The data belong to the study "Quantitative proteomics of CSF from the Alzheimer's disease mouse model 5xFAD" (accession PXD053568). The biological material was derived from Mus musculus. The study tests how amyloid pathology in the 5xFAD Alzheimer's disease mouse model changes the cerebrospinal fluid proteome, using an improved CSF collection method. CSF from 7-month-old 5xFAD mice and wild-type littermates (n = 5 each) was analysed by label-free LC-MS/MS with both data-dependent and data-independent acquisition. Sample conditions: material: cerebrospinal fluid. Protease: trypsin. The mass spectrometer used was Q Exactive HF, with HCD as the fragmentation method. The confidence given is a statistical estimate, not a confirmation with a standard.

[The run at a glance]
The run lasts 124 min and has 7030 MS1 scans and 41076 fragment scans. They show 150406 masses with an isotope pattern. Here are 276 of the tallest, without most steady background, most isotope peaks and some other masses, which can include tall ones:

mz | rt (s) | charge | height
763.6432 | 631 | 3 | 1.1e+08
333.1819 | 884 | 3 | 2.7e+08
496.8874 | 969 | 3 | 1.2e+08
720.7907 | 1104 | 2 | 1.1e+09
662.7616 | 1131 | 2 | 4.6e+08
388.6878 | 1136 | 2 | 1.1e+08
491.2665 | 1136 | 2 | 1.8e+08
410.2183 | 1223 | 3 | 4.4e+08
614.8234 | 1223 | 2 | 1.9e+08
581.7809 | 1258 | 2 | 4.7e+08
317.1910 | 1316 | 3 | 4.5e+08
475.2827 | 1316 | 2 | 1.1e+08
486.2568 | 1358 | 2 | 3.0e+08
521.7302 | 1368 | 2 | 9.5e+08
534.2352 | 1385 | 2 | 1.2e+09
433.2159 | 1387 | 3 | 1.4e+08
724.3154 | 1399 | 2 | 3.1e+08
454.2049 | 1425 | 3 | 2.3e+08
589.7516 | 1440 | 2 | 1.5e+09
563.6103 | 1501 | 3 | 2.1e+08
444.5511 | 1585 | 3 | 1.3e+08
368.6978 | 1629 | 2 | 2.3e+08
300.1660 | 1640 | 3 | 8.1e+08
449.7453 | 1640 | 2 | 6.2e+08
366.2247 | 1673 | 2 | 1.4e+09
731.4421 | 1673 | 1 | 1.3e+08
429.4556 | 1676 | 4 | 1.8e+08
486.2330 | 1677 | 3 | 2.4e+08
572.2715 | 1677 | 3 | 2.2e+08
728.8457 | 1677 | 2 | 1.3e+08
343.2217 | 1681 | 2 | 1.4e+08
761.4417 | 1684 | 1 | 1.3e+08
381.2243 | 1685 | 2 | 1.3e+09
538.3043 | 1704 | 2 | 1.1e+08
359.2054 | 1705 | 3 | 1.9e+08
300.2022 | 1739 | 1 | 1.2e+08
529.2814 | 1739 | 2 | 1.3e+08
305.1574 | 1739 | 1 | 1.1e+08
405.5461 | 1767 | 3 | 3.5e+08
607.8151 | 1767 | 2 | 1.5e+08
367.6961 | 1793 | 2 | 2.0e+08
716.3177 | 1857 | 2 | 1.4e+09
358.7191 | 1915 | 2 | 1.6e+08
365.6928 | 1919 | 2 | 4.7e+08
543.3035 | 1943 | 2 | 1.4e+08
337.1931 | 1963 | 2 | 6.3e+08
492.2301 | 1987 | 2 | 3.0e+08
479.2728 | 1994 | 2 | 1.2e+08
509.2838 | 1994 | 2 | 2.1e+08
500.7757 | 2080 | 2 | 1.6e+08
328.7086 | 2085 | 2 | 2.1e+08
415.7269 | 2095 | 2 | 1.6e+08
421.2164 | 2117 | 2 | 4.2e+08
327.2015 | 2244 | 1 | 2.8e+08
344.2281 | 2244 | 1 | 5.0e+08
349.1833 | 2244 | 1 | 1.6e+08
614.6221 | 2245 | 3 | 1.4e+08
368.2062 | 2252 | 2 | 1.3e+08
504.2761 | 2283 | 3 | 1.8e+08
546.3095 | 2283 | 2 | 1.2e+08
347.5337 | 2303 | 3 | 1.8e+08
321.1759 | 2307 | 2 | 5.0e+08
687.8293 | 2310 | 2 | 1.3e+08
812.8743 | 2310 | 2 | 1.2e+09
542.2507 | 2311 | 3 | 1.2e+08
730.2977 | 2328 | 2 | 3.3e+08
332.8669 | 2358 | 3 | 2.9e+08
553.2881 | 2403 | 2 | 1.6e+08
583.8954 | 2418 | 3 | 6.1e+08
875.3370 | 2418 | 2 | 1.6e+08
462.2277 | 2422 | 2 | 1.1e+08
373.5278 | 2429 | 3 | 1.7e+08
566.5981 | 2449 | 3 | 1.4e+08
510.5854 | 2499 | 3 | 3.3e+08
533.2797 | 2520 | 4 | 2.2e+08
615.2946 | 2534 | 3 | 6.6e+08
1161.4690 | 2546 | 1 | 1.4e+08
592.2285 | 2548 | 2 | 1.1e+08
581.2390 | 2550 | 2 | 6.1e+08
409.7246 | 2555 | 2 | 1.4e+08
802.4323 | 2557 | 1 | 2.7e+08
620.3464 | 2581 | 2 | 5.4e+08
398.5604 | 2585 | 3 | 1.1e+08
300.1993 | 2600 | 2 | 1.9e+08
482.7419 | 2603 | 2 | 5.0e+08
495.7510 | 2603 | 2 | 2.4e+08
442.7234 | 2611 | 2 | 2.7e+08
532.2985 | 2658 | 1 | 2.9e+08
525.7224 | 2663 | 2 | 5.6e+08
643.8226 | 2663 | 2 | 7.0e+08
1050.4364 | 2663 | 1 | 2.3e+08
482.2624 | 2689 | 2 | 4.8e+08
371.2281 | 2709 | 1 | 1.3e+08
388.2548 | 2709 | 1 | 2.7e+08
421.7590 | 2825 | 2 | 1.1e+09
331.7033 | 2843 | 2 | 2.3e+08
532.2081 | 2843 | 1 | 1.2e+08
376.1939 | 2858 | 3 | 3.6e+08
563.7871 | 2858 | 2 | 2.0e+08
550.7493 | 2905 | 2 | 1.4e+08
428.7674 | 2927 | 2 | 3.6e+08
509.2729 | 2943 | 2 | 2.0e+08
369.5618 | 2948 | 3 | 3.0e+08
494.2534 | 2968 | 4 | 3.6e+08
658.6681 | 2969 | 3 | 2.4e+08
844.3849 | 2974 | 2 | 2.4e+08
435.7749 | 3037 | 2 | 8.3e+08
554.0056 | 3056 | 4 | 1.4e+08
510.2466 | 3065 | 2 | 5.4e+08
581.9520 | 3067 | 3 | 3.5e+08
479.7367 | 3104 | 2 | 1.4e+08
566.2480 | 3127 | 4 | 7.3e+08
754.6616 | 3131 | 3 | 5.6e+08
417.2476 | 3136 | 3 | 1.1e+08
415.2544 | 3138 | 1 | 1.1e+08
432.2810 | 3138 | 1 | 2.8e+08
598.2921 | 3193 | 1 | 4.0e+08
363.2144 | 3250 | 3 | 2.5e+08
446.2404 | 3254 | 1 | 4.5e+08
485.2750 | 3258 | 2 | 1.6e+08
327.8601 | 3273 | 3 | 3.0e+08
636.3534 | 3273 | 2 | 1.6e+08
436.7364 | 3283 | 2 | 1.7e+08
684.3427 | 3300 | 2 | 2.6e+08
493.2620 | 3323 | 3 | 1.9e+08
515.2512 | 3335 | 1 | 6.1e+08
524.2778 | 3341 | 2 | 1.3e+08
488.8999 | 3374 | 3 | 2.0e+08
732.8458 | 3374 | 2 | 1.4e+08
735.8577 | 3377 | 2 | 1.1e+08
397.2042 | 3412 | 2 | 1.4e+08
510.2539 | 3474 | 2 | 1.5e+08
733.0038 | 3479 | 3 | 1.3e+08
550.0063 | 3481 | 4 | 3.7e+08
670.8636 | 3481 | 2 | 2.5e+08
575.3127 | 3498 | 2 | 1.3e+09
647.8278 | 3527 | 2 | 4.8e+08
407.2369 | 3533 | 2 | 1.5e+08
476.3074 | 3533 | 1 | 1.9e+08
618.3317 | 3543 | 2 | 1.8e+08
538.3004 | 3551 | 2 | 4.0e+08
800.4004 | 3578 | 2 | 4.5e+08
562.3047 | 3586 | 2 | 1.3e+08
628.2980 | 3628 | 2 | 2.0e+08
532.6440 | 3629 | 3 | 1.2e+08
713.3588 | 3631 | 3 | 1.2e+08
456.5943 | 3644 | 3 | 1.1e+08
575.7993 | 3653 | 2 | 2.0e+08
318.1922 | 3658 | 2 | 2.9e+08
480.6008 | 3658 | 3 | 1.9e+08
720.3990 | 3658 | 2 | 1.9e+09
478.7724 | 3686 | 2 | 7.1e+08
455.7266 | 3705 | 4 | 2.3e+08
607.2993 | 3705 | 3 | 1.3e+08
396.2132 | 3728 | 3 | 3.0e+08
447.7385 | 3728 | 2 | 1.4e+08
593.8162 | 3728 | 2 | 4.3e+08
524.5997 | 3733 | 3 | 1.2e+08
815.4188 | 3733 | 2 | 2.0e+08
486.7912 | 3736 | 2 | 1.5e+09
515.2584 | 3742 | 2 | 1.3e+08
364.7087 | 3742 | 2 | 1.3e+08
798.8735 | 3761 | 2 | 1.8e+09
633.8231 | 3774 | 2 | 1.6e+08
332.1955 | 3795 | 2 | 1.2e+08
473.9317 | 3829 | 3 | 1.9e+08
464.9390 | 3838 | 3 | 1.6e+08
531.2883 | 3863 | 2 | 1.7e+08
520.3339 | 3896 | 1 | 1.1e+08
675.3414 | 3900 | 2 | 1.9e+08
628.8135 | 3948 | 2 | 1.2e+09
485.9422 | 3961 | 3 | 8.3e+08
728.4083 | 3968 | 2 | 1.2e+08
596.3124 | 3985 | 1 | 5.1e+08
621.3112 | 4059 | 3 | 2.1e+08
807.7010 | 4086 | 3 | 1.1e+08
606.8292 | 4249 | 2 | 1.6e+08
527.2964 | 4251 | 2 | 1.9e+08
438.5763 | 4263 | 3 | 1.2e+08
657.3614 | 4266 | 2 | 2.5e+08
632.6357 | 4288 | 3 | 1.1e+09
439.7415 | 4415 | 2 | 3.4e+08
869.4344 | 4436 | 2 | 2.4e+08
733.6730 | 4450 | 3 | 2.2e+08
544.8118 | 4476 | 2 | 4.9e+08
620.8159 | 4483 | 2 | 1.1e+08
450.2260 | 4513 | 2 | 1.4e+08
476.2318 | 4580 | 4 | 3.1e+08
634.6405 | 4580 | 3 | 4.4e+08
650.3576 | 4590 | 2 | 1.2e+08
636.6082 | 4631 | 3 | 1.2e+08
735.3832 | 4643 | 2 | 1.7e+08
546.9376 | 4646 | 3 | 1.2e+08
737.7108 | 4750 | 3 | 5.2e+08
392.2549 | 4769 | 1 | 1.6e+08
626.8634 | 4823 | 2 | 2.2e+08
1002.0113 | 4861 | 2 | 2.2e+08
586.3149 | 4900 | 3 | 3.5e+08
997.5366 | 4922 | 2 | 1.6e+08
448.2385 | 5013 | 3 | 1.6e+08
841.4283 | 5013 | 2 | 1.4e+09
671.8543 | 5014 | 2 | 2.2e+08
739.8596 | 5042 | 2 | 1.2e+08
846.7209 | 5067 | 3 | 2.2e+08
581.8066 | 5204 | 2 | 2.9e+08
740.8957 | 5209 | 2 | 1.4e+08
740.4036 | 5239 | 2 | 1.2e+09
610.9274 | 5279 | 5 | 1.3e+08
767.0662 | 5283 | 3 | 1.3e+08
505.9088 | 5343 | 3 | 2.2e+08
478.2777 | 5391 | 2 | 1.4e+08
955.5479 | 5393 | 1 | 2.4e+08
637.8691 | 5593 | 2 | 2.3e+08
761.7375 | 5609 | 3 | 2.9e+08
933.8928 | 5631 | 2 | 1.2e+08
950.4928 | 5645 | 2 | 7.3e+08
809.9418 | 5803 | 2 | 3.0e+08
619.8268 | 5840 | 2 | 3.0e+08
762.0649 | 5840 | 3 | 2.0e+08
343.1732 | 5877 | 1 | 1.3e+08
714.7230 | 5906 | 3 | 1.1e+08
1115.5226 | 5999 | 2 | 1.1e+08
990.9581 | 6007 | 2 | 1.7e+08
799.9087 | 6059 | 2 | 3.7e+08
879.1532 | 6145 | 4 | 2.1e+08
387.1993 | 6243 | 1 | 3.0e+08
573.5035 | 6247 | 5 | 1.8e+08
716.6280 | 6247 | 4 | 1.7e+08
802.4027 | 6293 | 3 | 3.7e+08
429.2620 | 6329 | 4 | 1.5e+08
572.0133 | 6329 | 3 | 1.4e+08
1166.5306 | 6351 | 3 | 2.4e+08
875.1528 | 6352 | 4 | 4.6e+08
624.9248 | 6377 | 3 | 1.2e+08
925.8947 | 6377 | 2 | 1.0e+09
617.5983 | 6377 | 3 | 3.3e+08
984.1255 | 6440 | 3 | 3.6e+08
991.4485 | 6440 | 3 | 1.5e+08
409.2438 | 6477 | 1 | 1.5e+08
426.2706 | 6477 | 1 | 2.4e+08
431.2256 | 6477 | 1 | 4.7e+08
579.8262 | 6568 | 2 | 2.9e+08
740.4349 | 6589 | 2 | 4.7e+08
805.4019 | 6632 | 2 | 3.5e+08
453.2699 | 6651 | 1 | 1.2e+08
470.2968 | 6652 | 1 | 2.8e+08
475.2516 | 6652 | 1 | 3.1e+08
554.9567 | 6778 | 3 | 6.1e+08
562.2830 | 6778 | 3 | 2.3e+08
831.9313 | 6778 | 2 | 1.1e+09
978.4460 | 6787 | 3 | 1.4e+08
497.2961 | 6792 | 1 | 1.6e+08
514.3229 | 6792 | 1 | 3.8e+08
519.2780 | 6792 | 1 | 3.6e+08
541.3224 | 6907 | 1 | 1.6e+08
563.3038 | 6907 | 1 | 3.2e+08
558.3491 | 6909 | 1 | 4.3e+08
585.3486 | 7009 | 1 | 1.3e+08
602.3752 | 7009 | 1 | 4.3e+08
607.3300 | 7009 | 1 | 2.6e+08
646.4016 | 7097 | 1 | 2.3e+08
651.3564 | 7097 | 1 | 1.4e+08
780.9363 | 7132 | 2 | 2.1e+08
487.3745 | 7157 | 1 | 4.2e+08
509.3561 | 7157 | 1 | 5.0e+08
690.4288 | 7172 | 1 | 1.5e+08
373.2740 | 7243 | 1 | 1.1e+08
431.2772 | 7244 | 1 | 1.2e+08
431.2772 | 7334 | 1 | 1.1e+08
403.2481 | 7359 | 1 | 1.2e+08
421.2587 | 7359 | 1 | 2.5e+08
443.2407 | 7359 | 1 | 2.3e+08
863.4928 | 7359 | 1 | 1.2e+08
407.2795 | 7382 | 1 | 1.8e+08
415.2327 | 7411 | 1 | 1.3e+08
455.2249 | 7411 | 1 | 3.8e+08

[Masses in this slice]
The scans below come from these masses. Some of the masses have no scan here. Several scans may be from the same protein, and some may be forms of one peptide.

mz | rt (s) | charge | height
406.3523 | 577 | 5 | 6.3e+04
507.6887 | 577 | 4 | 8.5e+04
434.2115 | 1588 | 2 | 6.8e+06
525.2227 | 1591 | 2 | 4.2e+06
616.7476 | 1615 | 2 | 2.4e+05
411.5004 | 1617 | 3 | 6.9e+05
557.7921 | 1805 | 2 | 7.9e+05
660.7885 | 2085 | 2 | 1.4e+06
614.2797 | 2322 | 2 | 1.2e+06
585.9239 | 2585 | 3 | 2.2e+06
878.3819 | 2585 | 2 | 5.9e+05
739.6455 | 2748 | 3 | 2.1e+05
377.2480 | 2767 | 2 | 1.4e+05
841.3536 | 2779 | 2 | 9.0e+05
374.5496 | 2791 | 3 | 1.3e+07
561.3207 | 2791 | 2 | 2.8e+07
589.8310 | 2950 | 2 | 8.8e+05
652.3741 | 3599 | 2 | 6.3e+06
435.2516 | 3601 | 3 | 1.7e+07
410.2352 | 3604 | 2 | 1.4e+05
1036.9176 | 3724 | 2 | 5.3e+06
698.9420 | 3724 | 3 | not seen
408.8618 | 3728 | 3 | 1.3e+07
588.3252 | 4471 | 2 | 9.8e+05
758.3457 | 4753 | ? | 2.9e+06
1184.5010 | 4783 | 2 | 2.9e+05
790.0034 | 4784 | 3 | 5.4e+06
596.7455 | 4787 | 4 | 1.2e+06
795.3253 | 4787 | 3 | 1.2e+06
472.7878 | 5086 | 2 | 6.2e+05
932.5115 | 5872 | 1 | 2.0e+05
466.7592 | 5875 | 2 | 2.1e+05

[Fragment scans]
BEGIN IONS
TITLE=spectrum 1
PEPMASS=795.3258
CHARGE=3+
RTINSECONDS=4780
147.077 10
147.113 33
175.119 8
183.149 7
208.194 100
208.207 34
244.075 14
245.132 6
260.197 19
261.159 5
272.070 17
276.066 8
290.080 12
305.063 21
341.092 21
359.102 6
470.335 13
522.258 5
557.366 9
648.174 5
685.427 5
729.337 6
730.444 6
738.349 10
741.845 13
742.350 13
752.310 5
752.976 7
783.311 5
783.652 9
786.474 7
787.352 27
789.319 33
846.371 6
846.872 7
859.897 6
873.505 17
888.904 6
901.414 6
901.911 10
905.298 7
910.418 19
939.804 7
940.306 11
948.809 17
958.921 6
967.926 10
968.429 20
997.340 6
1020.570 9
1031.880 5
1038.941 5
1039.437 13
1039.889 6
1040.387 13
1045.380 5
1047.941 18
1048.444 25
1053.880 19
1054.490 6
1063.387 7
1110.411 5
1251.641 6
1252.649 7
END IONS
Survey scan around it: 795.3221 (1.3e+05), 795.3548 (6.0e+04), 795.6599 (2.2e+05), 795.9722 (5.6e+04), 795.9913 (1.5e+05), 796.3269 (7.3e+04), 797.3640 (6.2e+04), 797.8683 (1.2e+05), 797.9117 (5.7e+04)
Best hit: EC(+57.02)C(+57.02)DTQDSVAC(+57.02)FSTQSPLLK with a potassium ion in place of a proton (+37.956 Da); the site is not settled
Assignment confidence: highly likely, 90%
Source protein: Vitamin D-binding protein (Gc, P21614)
Fragment annotation:
147.113  y1
260.197  y2
272.070  b2-H2O
290.080  b2
470.335  y4
557.366  y5
648.174  b5-H2O
685.427  y6
752.310  y19^3
786.474  y7
787.352  y14-NH3^2
789.319  p-H2O^3
859.897  y15^2
873.505  y8
901.414  y16-H2O^2
901.911  y16-NH3^2
910.418  y16^2
958.921  y17-H2O^2
967.926  y17^2
968.429  y17^2 isotope
1020.570  y9
1038.941  y18-H2O^2
1039.437  y18-NH3^2
1047.941  y18^2
1048.444  y18^2 isotope
1251.641  y11
1252.649  y11 isotope

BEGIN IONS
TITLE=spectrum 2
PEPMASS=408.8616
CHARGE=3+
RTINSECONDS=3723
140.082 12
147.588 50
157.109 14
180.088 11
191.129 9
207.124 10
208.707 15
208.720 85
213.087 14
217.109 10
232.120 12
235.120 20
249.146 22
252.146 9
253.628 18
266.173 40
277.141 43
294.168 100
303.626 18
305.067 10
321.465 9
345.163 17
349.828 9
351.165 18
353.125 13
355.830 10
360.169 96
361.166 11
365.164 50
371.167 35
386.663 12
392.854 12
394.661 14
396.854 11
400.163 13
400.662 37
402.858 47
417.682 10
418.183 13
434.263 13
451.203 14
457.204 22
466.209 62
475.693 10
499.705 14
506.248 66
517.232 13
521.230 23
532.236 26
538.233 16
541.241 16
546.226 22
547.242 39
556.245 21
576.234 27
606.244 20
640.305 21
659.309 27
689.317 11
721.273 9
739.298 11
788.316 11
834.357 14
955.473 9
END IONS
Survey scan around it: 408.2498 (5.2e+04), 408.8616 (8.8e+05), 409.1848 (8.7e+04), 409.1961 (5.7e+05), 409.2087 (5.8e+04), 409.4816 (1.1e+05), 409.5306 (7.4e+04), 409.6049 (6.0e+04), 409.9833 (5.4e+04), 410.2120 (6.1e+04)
Best hit: ILDEQYHIR and a calcium ion in place of two protons (+37.947 Da), position not fixed by the fragments
Assignment confidence: less likely, 25%
Competing matches: anything else (more likely than not, 75%)
Source protein: Apolipoprotein B-100 (Apob, E9Q414), if the peptide is right
Fragment annotation:
157.109  y1-H2O
371.167  y8^3
402.858  p-H2O^3
499.705  y7^2
547.242  y8-H2O^2
556.245  y8^2

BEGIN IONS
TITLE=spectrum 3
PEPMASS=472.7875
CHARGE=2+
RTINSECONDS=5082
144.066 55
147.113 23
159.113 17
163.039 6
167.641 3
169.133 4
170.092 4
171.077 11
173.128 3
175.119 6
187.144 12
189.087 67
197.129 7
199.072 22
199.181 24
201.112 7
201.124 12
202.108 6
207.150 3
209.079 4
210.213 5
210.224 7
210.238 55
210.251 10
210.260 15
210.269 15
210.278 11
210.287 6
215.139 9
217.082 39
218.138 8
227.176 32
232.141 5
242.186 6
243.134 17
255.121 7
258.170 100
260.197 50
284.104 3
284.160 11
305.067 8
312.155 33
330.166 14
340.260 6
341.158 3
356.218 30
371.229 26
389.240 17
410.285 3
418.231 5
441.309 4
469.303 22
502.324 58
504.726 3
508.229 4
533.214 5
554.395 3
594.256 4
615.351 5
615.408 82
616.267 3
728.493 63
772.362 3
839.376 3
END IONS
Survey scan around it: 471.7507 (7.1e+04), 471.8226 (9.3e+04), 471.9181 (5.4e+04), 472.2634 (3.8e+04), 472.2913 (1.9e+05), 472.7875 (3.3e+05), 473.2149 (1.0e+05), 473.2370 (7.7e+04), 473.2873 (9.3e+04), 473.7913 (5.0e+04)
Best hit: TIDLLEIK
Assignment confidence: almost certain, 99%
Source protein: Apolipoprotein B-100 (Apob, E9Q414)
Fragment annotation:
147.113  y1
187.144  a2
197.129  b2-H2O
215.139  b2
242.186  y2-H2O
260.197  y2
312.155  b3-H2O
330.166  b3
356.218  LLE internal
371.229  y3-H2O
389.240  y3
469.303  LLEI internal
502.324  y4
615.408  y5

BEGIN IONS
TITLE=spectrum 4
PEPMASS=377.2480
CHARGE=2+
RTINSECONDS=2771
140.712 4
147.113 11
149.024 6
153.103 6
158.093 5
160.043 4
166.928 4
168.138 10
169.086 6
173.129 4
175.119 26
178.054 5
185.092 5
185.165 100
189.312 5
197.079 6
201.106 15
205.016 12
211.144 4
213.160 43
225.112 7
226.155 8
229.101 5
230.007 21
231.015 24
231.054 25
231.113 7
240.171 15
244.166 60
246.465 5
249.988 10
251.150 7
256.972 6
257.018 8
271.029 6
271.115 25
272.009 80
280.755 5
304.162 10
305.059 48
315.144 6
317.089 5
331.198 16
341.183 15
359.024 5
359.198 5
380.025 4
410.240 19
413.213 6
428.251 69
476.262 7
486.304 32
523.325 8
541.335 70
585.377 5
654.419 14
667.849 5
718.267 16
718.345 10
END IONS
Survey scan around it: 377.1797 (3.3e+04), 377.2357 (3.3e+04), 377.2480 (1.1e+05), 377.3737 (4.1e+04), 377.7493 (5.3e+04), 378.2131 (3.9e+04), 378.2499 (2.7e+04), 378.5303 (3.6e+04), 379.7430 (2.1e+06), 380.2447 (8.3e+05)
Best hit: VIIPSPK
Assignment confidence: almost certain, 99%
Source protein: Apolipoprotein B-100 (Apob, E9Q414)
Fragment annotation:
147.113  y1
185.092  PS internal
185.165  a2
211.144  IP internal
213.160  b2
226.155  y2-H2O
244.166  y2
331.198  y3
410.240  y4-H2O
428.251  y4
523.325  y5-H2O
541.335  y5
654.419  y6

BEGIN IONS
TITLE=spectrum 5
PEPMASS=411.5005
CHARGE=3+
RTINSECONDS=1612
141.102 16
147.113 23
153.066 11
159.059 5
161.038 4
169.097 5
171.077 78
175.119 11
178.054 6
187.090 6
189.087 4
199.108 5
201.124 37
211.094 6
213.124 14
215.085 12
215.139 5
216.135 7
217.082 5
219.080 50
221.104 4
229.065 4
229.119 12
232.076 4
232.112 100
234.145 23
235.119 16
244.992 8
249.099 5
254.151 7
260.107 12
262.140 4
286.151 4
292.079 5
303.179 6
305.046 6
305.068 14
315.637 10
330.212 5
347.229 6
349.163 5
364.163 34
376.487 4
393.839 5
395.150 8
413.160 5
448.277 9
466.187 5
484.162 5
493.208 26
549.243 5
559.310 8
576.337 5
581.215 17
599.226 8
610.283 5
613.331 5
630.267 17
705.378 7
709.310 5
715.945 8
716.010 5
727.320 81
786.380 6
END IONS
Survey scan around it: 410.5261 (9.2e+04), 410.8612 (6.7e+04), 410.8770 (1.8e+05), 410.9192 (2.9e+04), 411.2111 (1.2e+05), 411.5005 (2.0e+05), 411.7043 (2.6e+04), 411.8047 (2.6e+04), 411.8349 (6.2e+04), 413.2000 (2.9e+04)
Best hit: DMC(+57.02)VPHC(+57.02)ADK
Assignment confidence: almost certain, 99%
Source protein: Multiple epidermal growth factor-like domains protein 10 (Megf10, Q6DIB5)
Fragment annotation:
147.113  y1
219.080  a2
229.065  b2-H2O
262.140  y2
315.637  y5^2
364.163  y6^2
395.150  PHC(+57.02) internal
466.187  PHC(+57.02)A internal
484.162  HC(+57.02)AD internal
493.208  y4
581.215  PHC(+57.02)AD internal
630.267  y5
709.310  y6-H2O
727.320  y6

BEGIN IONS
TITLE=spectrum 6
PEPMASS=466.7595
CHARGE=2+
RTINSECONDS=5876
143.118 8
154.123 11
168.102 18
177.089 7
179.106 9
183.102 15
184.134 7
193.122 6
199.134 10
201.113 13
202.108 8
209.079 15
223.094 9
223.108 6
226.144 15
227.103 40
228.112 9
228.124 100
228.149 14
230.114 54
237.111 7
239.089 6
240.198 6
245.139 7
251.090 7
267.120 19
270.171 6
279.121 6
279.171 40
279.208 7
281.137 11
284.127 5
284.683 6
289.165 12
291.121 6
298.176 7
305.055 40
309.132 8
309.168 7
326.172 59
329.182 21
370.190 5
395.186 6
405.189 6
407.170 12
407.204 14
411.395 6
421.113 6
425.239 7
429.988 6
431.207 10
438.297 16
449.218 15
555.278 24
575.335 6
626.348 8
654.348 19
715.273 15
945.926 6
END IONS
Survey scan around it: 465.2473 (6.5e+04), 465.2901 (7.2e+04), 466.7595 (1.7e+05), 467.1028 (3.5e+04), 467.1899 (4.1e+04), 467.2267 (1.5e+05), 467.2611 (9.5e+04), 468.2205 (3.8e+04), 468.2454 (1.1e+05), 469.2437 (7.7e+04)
Best hit: TQVPEVFL
Assignment confidence: highly likely, 90%
Source protein: Vitamin D-binding protein (Gc, P21614)
Fragment annotation:
230.114  b2
279.171  y2
329.182  b3
555.278  b5
626.348  a6
654.348  b6

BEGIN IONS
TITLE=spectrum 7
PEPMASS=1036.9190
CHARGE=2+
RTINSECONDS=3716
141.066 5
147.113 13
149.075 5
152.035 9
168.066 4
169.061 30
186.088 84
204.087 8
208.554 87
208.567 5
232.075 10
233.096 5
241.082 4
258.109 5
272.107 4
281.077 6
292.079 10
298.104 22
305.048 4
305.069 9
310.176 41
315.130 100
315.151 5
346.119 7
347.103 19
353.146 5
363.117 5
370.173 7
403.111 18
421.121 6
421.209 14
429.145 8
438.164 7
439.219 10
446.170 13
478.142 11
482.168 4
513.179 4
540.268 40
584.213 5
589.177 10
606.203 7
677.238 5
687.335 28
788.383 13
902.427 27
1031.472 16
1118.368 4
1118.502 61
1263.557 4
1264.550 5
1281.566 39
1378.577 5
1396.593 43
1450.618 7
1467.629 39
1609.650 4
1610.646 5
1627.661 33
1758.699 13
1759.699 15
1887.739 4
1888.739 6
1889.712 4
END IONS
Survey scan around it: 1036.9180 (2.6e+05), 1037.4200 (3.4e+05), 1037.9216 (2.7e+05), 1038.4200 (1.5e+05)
Best hit: GQEMC(+57.02)ADYSENTFTEYK
Assignment confidence: almost certain, 99%
Source protein: Vitamin D-binding protein (Gc, P21614)
Fragment annotation:
147.113  y1
169.061  b2-NH3
186.088  b2
232.075  C(+57.02)A internal
258.109  QE internal
292.079  MC(+57.02) internal
298.104  b3-NH3
310.176  y2
315.130  b3
347.103  C(+57.02)AD internal
363.117  MC(+57.02)A internal
403.111  EMC(+57.02)-H2O internal
421.121  EMC(+57.02) internal
421.209  y3-H2O
429.145  b4-NH3
439.219  y3
446.170  b4
478.142  MC(+57.02)AD internal
540.268  y4
589.177  b5-NH3
606.203  b5
677.238  b6
687.335  y5
788.383  y6
902.427  y7
1031.472  y8
1118.502  y9
1263.557  y10-H2O
1264.550  y10-NH3
1281.566  y10
1378.577  y11-H2O
1396.593  y11
1467.629  y12
1609.650  y13-H2O
1610.646  y13-NH3
1627.661  y13
1758.699  y14
1759.699  y14 isotope
1887.739  y15
1888.739  y15 isotope

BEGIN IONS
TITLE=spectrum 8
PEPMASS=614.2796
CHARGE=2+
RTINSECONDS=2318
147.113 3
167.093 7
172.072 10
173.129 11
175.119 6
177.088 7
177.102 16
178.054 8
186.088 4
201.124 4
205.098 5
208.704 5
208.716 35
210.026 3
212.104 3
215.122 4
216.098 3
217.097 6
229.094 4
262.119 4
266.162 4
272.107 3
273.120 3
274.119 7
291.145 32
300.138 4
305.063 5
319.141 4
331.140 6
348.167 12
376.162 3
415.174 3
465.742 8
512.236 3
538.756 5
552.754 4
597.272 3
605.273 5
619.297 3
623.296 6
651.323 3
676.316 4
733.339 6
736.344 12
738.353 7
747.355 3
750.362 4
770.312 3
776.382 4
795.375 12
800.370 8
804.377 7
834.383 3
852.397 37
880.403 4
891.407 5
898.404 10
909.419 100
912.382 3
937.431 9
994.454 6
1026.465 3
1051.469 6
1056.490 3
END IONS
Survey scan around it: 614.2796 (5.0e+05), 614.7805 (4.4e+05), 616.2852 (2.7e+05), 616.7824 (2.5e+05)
Best hit: no confident match

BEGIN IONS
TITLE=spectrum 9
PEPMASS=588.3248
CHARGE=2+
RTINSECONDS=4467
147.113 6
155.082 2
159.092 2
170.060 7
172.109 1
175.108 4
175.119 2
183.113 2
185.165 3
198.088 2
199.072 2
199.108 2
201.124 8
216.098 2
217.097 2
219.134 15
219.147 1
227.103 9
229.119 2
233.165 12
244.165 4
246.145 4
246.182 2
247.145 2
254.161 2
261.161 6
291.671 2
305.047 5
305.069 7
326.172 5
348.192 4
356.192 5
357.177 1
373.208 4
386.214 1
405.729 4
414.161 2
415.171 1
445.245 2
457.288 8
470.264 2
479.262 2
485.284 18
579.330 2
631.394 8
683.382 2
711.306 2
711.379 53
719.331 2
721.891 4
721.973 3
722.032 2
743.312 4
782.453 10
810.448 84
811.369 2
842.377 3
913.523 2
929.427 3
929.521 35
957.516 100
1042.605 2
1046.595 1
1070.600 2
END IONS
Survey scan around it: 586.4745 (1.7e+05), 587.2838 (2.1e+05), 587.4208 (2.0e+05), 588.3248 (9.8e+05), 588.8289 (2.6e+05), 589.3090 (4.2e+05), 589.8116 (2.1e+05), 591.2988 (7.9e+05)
Best hit: RTQVPEVFLS
Assignment confidence: almost certain, 99%
Source protein: Vitamin D-binding protein (Gc, P21614)
Fragment annotation:
199.108  PE-CO internal
201.124  y2-H2O
219.134  y2
219.147  VF-CO internal
227.103  PE internal
229.119  EV internal
233.165  FL-CO internal
247.145  VF internal
261.161  FL internal
291.671  b5^2
326.172  VPE internal
348.192  y3-H2O
356.192  b6^2
386.214  b3
405.729  b7^2
457.288  a4
479.262  b8^2
485.284  b4
683.382  a6
711.379  b6
782.453  a7
810.448  b7
929.521  a8
957.516  b8
1042.605  a9
1070.600  b9

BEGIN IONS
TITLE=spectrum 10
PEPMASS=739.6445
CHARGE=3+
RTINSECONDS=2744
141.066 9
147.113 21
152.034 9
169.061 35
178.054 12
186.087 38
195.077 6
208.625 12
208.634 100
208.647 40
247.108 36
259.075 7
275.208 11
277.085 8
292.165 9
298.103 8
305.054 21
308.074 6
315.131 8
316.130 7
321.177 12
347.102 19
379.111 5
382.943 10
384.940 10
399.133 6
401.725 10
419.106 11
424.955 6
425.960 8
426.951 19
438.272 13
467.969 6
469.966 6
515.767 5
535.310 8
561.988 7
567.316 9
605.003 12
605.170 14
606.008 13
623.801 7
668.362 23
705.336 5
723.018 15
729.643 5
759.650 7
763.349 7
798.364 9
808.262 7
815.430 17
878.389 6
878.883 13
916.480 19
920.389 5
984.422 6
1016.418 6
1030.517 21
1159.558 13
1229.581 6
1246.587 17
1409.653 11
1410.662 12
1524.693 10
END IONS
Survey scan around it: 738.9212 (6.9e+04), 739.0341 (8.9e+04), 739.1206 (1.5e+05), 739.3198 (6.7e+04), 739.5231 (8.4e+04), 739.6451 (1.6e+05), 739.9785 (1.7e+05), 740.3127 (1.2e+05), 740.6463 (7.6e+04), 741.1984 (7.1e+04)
Against scan 7, this peptide measures about 144.09 Da heavier. Shared peaks include scan 7's b2, b3 and y1.
Best hit: GQEM(+15.99)C(+57.02)ADYSENTFTEYKK
Assignment confidence: almost certain, 99%
Source protein: Vitamin D-binding protein (Gc, P21614)
Fragment annotation:
147.113  y1
169.061  b2-NH3
186.087  b2
275.208  y2
298.103  b3-NH3
315.131  b3
347.102  C(+57.02)AD internal
379.111  M(+15.99)C(+57.02)A internal
438.272  y3
515.767  y8^2
567.316  y4
605.170  b5-NH3
623.801  y10^2
668.362  y5
705.336  y11^2
798.364  y13^2
808.262  b7
815.430  y6
878.389  y14^2
916.480  y7
984.422  y16-CH4SO^2
1016.418  y16^2
1030.517  y8
1159.558  y9
1229.581  y10-NH3
1246.587  y10
1409.653  y11
1410.662  y11 isotope
1524.693  y12

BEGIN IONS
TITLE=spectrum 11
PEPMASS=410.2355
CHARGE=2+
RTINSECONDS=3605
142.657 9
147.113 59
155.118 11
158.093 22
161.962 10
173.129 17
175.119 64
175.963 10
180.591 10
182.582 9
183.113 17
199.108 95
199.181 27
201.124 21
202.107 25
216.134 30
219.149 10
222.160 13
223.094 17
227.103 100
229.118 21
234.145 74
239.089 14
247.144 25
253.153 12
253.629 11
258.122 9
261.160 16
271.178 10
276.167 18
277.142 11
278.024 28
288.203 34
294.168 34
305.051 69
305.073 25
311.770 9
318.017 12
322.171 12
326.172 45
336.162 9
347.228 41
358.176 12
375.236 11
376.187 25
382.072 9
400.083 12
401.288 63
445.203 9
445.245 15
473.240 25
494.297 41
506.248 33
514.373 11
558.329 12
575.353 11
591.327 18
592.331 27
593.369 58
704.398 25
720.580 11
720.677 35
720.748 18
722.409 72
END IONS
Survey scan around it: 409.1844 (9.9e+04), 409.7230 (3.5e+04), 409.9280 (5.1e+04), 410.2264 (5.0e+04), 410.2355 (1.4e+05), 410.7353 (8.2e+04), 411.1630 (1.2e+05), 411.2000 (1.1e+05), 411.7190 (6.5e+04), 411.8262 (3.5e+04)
Best hit: PEVFLSK
Assignment confidence: almost certain, 99%
Source protein: Vitamin D-binding protein (Gc, P21614)
Fragment annotation:
147.113  y1
173.129  LS-CO internal
183.113  LS-H2O internal
199.108  a2
201.124  LS internal
216.134  y2-H2O
219.149  VF-CO internal
227.103  b2
229.118  EV internal
234.145  y2
247.144  VF internal
261.160  FL internal
326.172  b3
347.228  y3
358.176  EVF-H2O internal
376.187  EVF internal
445.245  a4
473.240  b4
494.297  y4
575.353  y5-H2O
593.369  y5
704.398  y6-H2O
722.409  y6

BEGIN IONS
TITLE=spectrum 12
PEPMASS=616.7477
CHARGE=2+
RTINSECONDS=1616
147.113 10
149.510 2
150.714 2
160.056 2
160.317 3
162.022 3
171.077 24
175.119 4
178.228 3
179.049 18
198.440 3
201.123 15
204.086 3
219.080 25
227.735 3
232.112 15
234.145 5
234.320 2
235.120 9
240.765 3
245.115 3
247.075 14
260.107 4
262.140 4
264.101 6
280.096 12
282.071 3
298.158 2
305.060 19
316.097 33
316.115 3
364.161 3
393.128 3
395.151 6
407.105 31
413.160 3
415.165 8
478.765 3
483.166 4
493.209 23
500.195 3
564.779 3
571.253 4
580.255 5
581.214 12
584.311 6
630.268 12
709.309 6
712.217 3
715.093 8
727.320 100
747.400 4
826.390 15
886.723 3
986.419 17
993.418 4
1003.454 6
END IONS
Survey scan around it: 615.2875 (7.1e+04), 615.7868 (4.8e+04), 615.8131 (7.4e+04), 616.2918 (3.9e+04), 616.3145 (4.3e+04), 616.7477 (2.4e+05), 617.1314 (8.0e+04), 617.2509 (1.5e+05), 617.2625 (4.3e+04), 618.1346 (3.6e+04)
The same neutral mass as scan 5, in a different charge state and at about the same time. Recurring here: that scan's y1, y2, y4, y5, y6 and y6^2.
Best hit: DMC(+57.02)VPHC(+57.02)ADK
Assignment confidence: almost certain, 99%
Source protein: Multiple epidermal growth factor-like domains protein 10 (Megf10, Q6DIB5)
Fragment annotation:
147.113  y1
219.080  a2
232.112  C(+57.02)V-CO internal
235.120  PH internal
245.115  y2-NH3
247.075  b2
260.107  C(+57.02)V internal
262.140  y2
364.161  y6^2
395.151  PHC(+57.02) internal
407.105  b3
493.209  y4
581.214  PHC(+57.02)AD internal
630.268  y5
709.309  y6-H2O
727.320  y6
826.390  y7
986.419  y8

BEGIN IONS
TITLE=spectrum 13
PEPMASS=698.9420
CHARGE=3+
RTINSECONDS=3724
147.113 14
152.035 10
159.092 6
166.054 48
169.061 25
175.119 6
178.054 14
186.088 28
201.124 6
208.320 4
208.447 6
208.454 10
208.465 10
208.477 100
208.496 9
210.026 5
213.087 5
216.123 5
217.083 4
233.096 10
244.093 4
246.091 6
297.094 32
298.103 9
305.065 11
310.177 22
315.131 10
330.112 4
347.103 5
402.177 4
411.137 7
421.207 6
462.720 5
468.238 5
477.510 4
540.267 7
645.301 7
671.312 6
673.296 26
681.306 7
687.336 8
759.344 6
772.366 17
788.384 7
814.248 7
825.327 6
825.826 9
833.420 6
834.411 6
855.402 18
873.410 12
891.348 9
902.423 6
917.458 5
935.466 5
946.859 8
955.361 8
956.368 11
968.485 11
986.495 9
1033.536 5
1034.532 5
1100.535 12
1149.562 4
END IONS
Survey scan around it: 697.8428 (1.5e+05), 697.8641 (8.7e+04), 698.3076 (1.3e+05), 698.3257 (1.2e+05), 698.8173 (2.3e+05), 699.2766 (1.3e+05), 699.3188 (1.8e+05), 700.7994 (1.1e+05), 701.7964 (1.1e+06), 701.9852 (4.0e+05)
Compared with scan 7, the neutral mass is about 21.98 Da heavier. Shared peaks include that scan's b2, b3, y1, y2, y4, y5, y6 and y7.
Best hit: GQEMC(+57.02)ADYSENTFTEYK with a sodium ion in place of a proton (+21.982 Da); the site is not settled
Assignment confidence: highly likely, 90%
Source protein: Vitamin D-binding protein (Gc, P21614)
Fragment annotation:
147.113  y1
169.061  b2-NH3
186.088  b2
298.103  b3-NH3
310.177  y2
315.131  b3
421.207  y3-H2O
540.267  y4
687.336  y5
788.384  y6
814.248  b7
825.327  y13^2
825.826  y13^2 isotope
902.423  y7
946.859  y15-NH3^2
955.361  y15^2

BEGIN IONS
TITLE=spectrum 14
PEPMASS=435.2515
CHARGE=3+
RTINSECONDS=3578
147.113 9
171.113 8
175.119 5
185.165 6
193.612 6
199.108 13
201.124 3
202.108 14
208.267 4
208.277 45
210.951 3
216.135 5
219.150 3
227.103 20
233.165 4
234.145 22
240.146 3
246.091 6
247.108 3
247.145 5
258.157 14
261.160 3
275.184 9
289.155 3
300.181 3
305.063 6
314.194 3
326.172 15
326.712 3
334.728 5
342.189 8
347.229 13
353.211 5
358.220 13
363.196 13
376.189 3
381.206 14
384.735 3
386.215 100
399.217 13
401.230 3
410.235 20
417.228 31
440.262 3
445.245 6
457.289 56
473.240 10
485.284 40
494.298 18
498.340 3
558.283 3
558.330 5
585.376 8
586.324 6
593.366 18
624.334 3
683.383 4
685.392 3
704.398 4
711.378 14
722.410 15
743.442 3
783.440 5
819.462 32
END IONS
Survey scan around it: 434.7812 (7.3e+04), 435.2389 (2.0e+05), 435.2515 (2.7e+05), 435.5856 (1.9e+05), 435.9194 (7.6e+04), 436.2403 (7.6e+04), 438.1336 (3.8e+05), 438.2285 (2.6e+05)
Relative to scan 9, this peptide measures about 128.10 Da heavier. The peaks in common include scan 9's b3, b4 and b6. Shifted by that mass: scan 9's y2 to 347.229 (y3 here).
Best hit: RTQVPEVFLSK
Assignment confidence: almost certain, 99%
Source protein: Vitamin D-binding protein (Gc, P21614)
Fragment annotation:
147.113  y1
193.612  b3^2
199.108  PE-CO internal
201.124  LS internal
216.135  y2-H2O
219.150  VF-CO internal
227.103  PE internal
233.165  FL-CO internal
234.145  y2
240.146  b2-H2O
247.145  VF internal
258.157  b2
261.160  FL internal
326.172  VPE internal
347.229  y3
358.220  a3
376.189  EVF internal
386.215  b3
401.230  y7-H2O^2
410.235  y7^2
457.289  a4
473.240  PEVF internal
485.284  b4
494.298  y4
586.324  PEVFL internal
593.366  y5
683.383  a6
704.398  y6-H2O
711.378  b6
722.410  y6
819.462  y7

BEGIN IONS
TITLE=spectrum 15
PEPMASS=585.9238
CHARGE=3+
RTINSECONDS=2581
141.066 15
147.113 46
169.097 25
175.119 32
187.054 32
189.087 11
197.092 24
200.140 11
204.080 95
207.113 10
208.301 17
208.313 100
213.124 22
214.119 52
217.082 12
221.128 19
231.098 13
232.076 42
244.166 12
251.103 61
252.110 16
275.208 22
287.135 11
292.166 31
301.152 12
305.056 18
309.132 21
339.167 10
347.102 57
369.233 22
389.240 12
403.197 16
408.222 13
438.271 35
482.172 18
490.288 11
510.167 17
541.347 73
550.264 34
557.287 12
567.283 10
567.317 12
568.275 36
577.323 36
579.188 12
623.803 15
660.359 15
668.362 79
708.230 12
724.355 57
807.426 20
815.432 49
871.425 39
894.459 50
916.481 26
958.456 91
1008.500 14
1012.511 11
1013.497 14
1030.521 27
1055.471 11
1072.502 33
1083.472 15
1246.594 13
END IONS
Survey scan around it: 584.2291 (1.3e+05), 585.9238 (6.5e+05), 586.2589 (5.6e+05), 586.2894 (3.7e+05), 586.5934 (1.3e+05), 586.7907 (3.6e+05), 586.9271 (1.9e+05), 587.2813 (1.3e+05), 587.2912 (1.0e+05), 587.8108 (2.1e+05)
Compared with scan 10, this peptide measures about 461.16 Da lighter. Shared peaks include that scan's y3, y4, y5, y6, y7, y8, y10 and y10^2. Moved by the same mass: that scan's b7 to 347.102 (b3 here).
Best hit: C(+57.02)ADYSENTFTEYKK
Assignment confidence: almost certain, 99%
Source protein: Vitamin D-binding protein (Gc, P21614)
Fragment annotation:
147.113  y1
204.080  a2
232.076  b2
275.208  y2
347.102  b3
408.222  y6^2
438.271  y3
482.172  a4
510.167  b4
567.317  y4
579.188  b5-H2O
623.803  y10^2
668.362  y5
708.230  b6-H2O
815.432  y6
916.481  y7
1012.511  y8-H2O
1013.497  y8-NH3
1030.521  y8
1246.594  y10

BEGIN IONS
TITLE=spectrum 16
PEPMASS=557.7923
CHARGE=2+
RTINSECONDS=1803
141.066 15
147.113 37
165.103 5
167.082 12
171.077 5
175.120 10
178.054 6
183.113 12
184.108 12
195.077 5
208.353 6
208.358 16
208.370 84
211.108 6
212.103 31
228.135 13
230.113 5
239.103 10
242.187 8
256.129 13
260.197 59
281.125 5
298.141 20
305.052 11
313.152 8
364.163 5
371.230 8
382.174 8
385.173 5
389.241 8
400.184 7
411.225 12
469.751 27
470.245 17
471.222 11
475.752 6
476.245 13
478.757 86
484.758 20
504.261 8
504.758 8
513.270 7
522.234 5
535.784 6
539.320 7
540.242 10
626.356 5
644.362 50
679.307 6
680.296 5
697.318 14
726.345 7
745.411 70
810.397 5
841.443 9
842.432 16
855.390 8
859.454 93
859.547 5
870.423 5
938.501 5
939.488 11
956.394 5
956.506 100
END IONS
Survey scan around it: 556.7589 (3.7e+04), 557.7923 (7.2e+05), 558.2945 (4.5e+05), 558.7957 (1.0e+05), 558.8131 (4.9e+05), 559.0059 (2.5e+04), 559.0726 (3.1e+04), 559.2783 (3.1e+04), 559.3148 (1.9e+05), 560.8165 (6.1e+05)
Best hit: (+57.02)-TPNTSPAELK
Assignment confidence: more likely than not, 80%
Competing matches: anything else (less likely, 20%)
Source protein: Vitamin D-binding protein (Gc, P21614), if the peptide is right
Fragment annotation:
147.113  y1
184.108  PN-CO internal
212.103  PN internal
228.135  a2
242.187  y2-H2O
256.129  b2
260.197  y2
298.141  PAE internal
313.152  PNT internal
371.230  y3-H2O
385.173  SPAE internal
389.241  y3
400.184  PNTS internal
411.225  PAEL internal
469.751  y9-H2O^2
470.245  y9-NH3^2
471.222  b4
478.757  y9^2
539.320  y5-H2O
540.242  b5-H2O
626.356  y6-H2O
644.362  y6
726.345  b7
745.411  y7
841.443  y8-H2O
842.432  y8-NH3
855.390  b8
859.454  y8
938.501  y9-H2O
939.488  y9-NH3
956.506  y9

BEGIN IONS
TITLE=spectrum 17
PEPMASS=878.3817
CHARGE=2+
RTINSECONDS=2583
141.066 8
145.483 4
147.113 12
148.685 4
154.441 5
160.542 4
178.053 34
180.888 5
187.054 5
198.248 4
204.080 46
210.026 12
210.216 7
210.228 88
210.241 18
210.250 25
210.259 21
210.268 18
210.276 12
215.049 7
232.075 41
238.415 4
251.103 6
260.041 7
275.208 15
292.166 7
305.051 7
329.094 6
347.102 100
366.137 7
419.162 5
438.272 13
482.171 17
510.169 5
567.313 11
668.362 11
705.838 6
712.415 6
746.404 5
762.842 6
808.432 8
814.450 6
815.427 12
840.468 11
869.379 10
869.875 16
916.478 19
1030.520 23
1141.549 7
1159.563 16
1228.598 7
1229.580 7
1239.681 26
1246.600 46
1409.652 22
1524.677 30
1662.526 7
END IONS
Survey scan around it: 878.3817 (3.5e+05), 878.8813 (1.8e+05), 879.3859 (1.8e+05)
Same neutral mass as scan 15, in a different charge state and at about the same time. Recurring here: scan 15's y2, y3, y4, y5, y6, y7, y8 and y10.
Best hit: C(+57.02)ADYSENTFTEYKK
Assignment confidence: almost certain, 99%
Source protein: Vitamin D-binding protein (Gc, P21614)
Fragment annotation:
147.113  y1
204.080  a2
232.075  b2
251.103  YS internal
275.208  y2
292.166  YK internal
329.094  b3-H2O
347.102  b3
438.272  y3
482.171  a4
510.169  b4
567.313  y4
668.362  y5
762.842  y12^2
815.427  y6
869.379  p-H2O^2
869.875  p-NH3^2
916.478  y7
1030.520  y8
1141.549  y9-H2O
1159.563  y9
1229.580  y10-NH3
1246.600  y10
1409.652  y11
1524.677  y12

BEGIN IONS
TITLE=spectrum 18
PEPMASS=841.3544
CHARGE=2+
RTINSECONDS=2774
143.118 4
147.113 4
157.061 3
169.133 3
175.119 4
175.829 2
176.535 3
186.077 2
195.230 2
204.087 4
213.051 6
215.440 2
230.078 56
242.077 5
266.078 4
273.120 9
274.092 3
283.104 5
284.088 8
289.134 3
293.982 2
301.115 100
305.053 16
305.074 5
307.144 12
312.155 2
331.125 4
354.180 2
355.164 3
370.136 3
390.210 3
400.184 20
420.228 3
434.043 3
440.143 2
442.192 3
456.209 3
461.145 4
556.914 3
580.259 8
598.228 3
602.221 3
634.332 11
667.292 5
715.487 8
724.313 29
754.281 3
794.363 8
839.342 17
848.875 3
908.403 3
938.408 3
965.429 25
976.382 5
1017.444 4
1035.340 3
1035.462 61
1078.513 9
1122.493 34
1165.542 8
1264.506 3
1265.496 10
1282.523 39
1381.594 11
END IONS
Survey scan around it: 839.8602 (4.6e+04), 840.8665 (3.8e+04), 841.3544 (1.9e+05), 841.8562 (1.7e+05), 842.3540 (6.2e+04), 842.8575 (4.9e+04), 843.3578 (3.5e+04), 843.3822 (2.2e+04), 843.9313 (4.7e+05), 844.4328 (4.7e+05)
Best hit: NDAVC(+57.02)SPVDGSC(+57.02)IC(+57.02)K
Assignment confidence: almost certain, 99%
Source protein: Multiple epidermal growth factor-like domains protein 10 (Megf10, Q6DIB5)
Fragment annotation:
147.113  y1
213.051  b2-NH3
230.078  b2
273.120  a3
283.104  b3-H2O
284.088  b3-NH3
289.134  y2-H2O
301.115  b3
307.144  y2
312.155  PVD internal
400.184  b4
420.228  y3
456.209  PVDGS internal
580.259  y4
667.292  y5
724.313  y6
839.342  y7
938.408  y8
1017.444  y9-H2O
1035.462  y9
1122.493  y10
1264.506  y11-H2O
1265.496  y11-NH3
1282.523  y11
1381.594  y12

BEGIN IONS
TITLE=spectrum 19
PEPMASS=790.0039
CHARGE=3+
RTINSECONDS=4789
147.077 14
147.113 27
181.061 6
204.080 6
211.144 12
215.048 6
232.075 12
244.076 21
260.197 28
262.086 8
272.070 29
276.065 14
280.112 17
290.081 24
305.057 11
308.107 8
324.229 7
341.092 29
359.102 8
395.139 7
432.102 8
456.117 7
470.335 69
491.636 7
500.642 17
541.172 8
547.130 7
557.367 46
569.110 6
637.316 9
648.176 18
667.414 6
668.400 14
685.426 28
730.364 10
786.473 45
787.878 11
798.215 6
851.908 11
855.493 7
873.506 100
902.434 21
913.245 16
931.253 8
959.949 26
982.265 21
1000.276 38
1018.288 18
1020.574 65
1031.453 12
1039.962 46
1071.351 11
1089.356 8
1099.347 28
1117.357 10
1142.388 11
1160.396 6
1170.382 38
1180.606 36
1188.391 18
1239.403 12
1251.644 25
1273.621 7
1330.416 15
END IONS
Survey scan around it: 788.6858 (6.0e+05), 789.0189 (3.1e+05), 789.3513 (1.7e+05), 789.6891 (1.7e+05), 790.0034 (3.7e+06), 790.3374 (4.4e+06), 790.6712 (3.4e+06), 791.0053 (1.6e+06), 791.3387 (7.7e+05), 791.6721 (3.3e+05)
Compared with scan 1, the neutral mass is about 15.97 Da lighter. The peaks in common include scan 1's y2, y4, y5, y6, y7, y8, y9 and y11. Moved by the same mass, divided by the ion's charge: that scan's y15^2 to 851.908, y16^2 to 902.434, y17^2 to 959.949, y18^2 to 1039.962.
Best hit: EC(+57.02)C(+57.02)DTQDSVAC(+57.02)FSTQSPLLK with a sodium ion in place of a proton (+21.982 Da) (unlocalised)
Assignment confidence: highly likely, 90%
Source protein: Vitamin D-binding protein (Gc, P21614)
Fragment annotation:
147.113  y1
204.080  AC(+57.02)-CO internal
211.144  PL internal
232.075  AC(+57.02) internal
260.197  y2
262.086  a2
272.070  b2-H2O
276.065  C(+57.02)D internal
280.112  C(+57.02)F-CO internal
290.081  b2
308.107  C(+57.02)F internal
324.229  PLL internal
395.139  C(+57.02)FS internal
432.102  b3-H2O
470.335  y4
547.130  b4-H2O
557.367  y5
648.176  b5-H2O
667.414  y6-H2O
668.400  y6-NH3
685.426  y6
786.473  y7
787.878  y14^2
851.908  y15^2
855.493  y8-H2O
873.506  y8
902.434  y16^2
913.245  b7-H2O
931.253  b7
959.949  y17^2
1000.276  b8-H2O
1018.288  b8
1020.574  y9
1031.453  y18-NH3^2
1039.962  y18^2
1089.356  a9
1099.347  b9-H2O
1117.357  b9
1160.396  a10
1170.382  b10-H2O
1180.606  y10
1188.391  b10
1251.644  y11
1330.416  b11-H2O

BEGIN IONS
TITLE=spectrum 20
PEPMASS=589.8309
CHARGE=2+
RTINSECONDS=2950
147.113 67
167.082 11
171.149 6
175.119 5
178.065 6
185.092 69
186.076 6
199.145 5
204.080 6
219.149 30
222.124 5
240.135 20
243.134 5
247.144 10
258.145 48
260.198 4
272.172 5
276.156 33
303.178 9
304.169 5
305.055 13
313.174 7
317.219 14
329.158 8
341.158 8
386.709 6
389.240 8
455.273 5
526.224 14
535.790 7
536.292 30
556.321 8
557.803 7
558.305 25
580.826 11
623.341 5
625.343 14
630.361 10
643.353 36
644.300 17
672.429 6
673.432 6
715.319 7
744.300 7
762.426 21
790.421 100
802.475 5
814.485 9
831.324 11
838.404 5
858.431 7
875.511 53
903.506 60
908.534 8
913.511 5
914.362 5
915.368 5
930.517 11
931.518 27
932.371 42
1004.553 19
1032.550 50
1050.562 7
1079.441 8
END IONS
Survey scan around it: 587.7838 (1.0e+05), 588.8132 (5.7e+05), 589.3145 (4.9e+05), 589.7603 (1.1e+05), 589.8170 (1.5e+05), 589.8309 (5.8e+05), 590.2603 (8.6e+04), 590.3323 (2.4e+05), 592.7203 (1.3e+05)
Best hit: (+57.02)-RQLTSFIEK
Assignment confidence: about even, 60%
Competing matches: anything else (about even, 40%)
Source protein: Vitamin D-binding protein (Gc, P21614), if the peptide is right
Fragment annotation:
147.113  y1
243.134  IE internal
258.145  y2-H2O
276.156  y2
313.174  b5-H2O^2
386.709  b6-H2O^2
389.240  y3
455.273  b3
556.321  b4
580.826  p-H2O^2
623.341  y5
625.343  b5-H2O
643.353  b5
762.426  a6
790.421  b6
875.511  a7
903.506  b7
1004.553  a8
1032.550  b8

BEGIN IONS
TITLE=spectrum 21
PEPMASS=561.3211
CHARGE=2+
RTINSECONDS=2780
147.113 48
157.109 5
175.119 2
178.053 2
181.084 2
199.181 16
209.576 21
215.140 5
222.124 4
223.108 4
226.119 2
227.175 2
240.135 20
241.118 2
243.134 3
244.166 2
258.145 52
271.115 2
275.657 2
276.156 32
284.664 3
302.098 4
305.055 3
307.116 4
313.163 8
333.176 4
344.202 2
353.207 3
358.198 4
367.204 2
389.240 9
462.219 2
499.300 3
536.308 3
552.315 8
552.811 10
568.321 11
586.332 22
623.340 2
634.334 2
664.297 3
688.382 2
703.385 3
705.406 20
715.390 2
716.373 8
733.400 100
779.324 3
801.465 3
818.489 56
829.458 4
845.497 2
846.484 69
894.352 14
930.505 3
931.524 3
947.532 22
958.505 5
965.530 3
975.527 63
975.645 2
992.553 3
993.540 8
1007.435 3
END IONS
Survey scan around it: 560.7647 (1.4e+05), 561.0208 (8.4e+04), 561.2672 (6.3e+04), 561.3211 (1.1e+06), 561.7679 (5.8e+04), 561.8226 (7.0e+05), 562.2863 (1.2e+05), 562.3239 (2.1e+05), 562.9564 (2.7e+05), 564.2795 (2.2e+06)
Best hit: RQLTSFIEK
Assignment confidence: almost certain, 99%
Source protein: Vitamin D-binding protein (Gc, P21614)
Fragment annotation:
147.113  y1
215.140  LT internal
243.134  IE internal
258.145  y2-H2O
276.156  y2
284.664  b5-H2O^2
358.198  b6-H2O^2
367.204  b6^2
389.240  y3
499.300  b4
536.308  y4
552.315  p-H2O^2
552.811  p-NH3^2
568.321  b5-H2O
586.332  b5
623.340  y5
705.406  a6
715.390  b6-H2O
716.373  b6-NH3
733.400  b6
818.489  a7
829.458  b7-NH3
846.484  b7
947.532  a8
958.505  b8-NH3
965.530  y8
975.527  b8

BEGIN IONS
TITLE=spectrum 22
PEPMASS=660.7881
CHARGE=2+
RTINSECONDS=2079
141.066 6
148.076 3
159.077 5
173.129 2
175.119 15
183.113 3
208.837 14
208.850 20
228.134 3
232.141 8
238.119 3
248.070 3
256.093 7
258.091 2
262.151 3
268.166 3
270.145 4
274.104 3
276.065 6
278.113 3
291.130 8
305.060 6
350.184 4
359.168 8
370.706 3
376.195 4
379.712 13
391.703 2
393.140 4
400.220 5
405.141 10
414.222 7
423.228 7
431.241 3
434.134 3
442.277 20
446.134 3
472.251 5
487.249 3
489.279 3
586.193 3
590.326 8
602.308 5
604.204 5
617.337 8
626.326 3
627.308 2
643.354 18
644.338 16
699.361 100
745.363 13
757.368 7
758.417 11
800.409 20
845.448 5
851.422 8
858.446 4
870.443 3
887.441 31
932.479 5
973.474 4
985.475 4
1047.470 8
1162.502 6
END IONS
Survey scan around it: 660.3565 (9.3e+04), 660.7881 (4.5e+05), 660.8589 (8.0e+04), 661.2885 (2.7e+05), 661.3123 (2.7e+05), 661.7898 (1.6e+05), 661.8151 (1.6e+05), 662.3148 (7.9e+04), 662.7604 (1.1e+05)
Best hit: GTDC(+57.02)STPC(+57.02)PLGR
Assignment confidence: almost certain, 99%
Source protein: Multiple epidermal growth factor-like domains protein 10 (Megf10, Q6DIB5)
Fragment annotation:
141.066  b2-H2O
159.077  b2
175.119  y1
232.141  y2
248.070  C(+57.02)S internal
256.093  b3-H2O
258.091  PC(+57.02) internal
268.166  PLG internal
274.104  b3
276.065  DC(+57.02) internal
350.184  y6^2
391.703  y7-H2O^2
434.134  b4
442.277  y4
602.308  y5
604.204  b6-H2O
699.361  y6
800.409  y7
887.441  y8
1047.470  y9
1162.502  y10

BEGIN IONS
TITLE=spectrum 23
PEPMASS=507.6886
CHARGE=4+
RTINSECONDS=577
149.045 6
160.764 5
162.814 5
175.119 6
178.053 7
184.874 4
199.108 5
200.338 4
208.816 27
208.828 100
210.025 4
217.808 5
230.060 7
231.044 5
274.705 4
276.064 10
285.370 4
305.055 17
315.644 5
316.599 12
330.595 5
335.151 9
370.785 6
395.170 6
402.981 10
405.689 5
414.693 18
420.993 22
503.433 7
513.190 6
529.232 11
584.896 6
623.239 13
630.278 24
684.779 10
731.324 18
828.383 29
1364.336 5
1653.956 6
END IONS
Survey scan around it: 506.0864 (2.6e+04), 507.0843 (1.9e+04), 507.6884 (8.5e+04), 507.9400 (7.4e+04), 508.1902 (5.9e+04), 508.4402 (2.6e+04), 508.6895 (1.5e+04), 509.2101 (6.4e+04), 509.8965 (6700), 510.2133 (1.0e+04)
Best hit: C(+57.02)DC(+57.02)SHADGC(+57.02)HPTTGHC(+57.02)R
Assignment confidence: almost certain, 99%
Source protein: Multiple epidermal growth factor-like domains protein 10 (Megf10, Q6DIB5)
Fragment annotation:
175.119  y1
276.064  b2
315.644  y5^2
330.595  b5^2
335.151  y2
405.689  y7-H2O^2
414.693  y7^2
503.433  p-NH3^4
529.232  y4
584.896  y15^3
623.239  y16^3
630.278  y5
684.779  y12^2
731.324  y6
828.383  y7

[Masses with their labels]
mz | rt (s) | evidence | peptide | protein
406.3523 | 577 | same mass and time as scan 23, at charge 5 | C(+57.02)DC(+57.02)SHADGC(+57.02)HPTTGHC(+57.02)R | Megf10
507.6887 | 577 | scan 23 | C(+57.02)DC(+57.02)SHADGC(+57.02)HPTTGHC(+57.02)R | Megf10
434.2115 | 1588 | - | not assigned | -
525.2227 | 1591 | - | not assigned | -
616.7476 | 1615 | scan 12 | DMC(+57.02)VPHC(+57.02)ADK | Megf10
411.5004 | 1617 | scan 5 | DMC(+57.02)VPHC(+57.02)ADK | Megf10
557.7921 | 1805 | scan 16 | (+57.02)-TPNTSPAELK (uncertain) | Gc, if the peptide is right
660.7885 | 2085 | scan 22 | GTDC(+57.02)STPC(+57.02)PLGR | Megf10
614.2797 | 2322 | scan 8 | not assigned | -
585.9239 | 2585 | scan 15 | C(+57.02)ADYSENTFTEYKK | Gc
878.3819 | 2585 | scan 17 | C(+57.02)ADYSENTFTEYKK | Gc
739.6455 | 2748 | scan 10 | GQEM(+15.99)C(+57.02)ADYSENTFTEYKK | Gc
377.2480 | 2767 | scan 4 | VIIPSPK | Apob
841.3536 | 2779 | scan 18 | NDAVC(+57.02)SPVDGSC(+57.02)IC(+57.02)K | Megf10
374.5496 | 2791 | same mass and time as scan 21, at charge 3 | RQLTSFIEK | Gc
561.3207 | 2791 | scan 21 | RQLTSFIEK | Gc
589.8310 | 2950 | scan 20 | (+57.02)-RQLTSFIEK (uncertain) | Gc, if the peptide is right
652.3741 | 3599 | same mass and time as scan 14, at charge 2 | RTQVPEVFLSK | Gc
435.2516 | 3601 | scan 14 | RTQVPEVFLSK | Gc
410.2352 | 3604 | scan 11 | PEVFLSK | Gc
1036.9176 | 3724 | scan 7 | GQEMC(+57.02)ADYSENTFTEYK | Gc
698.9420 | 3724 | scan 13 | GQEMC(+57.02)ADYSENTFTEYK + a sodium ion in place of a proton (+21.982 Da) (site open) | Gc
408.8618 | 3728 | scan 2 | ILDEQYHIR, carrying a calcium ion in place of two protons (+37.947 Da) at an undetermined site (only a guess) | Apob, if the peptide is right
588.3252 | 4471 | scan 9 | RTQVPEVFLS | Gc
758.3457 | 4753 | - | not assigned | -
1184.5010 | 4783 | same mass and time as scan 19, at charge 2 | EC(+57.02)C(+57.02)DTQDSVAC(+57.02)FSTQSPLLK with a sodium ion in place of a proton (+21.982 Da); the site is not settled | Gc
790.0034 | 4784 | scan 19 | EC(+57.02)C(+57.02)DTQDSVAC(+57.02)FSTQSPLLK, carrying a sodium ion in place of a proton (+21.982 Da) at an undetermined site | Gc
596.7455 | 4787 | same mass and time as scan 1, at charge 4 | EC(+57.02)C(+57.02)DTQDSVAC(+57.02)FSTQSPLLK with a potassium ion in place of a proton (+37.956 Da); the site is not settled | Gc
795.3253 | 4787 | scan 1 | EC(+57.02)C(+57.02)DTQDSVAC(+57.02)FSTQSPLLK plus a potassium ion in place of a proton (+37.956 Da), site not determined | Gc
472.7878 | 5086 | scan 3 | TIDLLEIK | Apob
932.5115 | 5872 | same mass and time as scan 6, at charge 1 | TQVPEVFL | Gc
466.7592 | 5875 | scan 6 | TQVPEVFL | Gc

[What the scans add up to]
- Scans 1, 6, 7, 9, 10, 11, 13, 14, 15, 17, 19 and 21: 9 peptides of Vitamin D-binding protein (Gc, P21614). These scans cover residues 353-363 and 374-420 of its 476 residues. Scans 16 and 20 may belong here too.
- Scans 3 and 4: 2 peptides of Apolipoprotein B-100 (Apob, E9Q414). These scans cover residues 924-930 and 2656-2663 of its 4505 residues. Scan 2 may belong here too.
- Scans 5, 12, 18, 22 and 23: 4 peptides of Multiple epidermal growth factor-like domains protein 10 (Megf10, Q6DIB5). These scans cover residues 103-112, 436-447, 460-474 and 542-558 of its 1147 residues.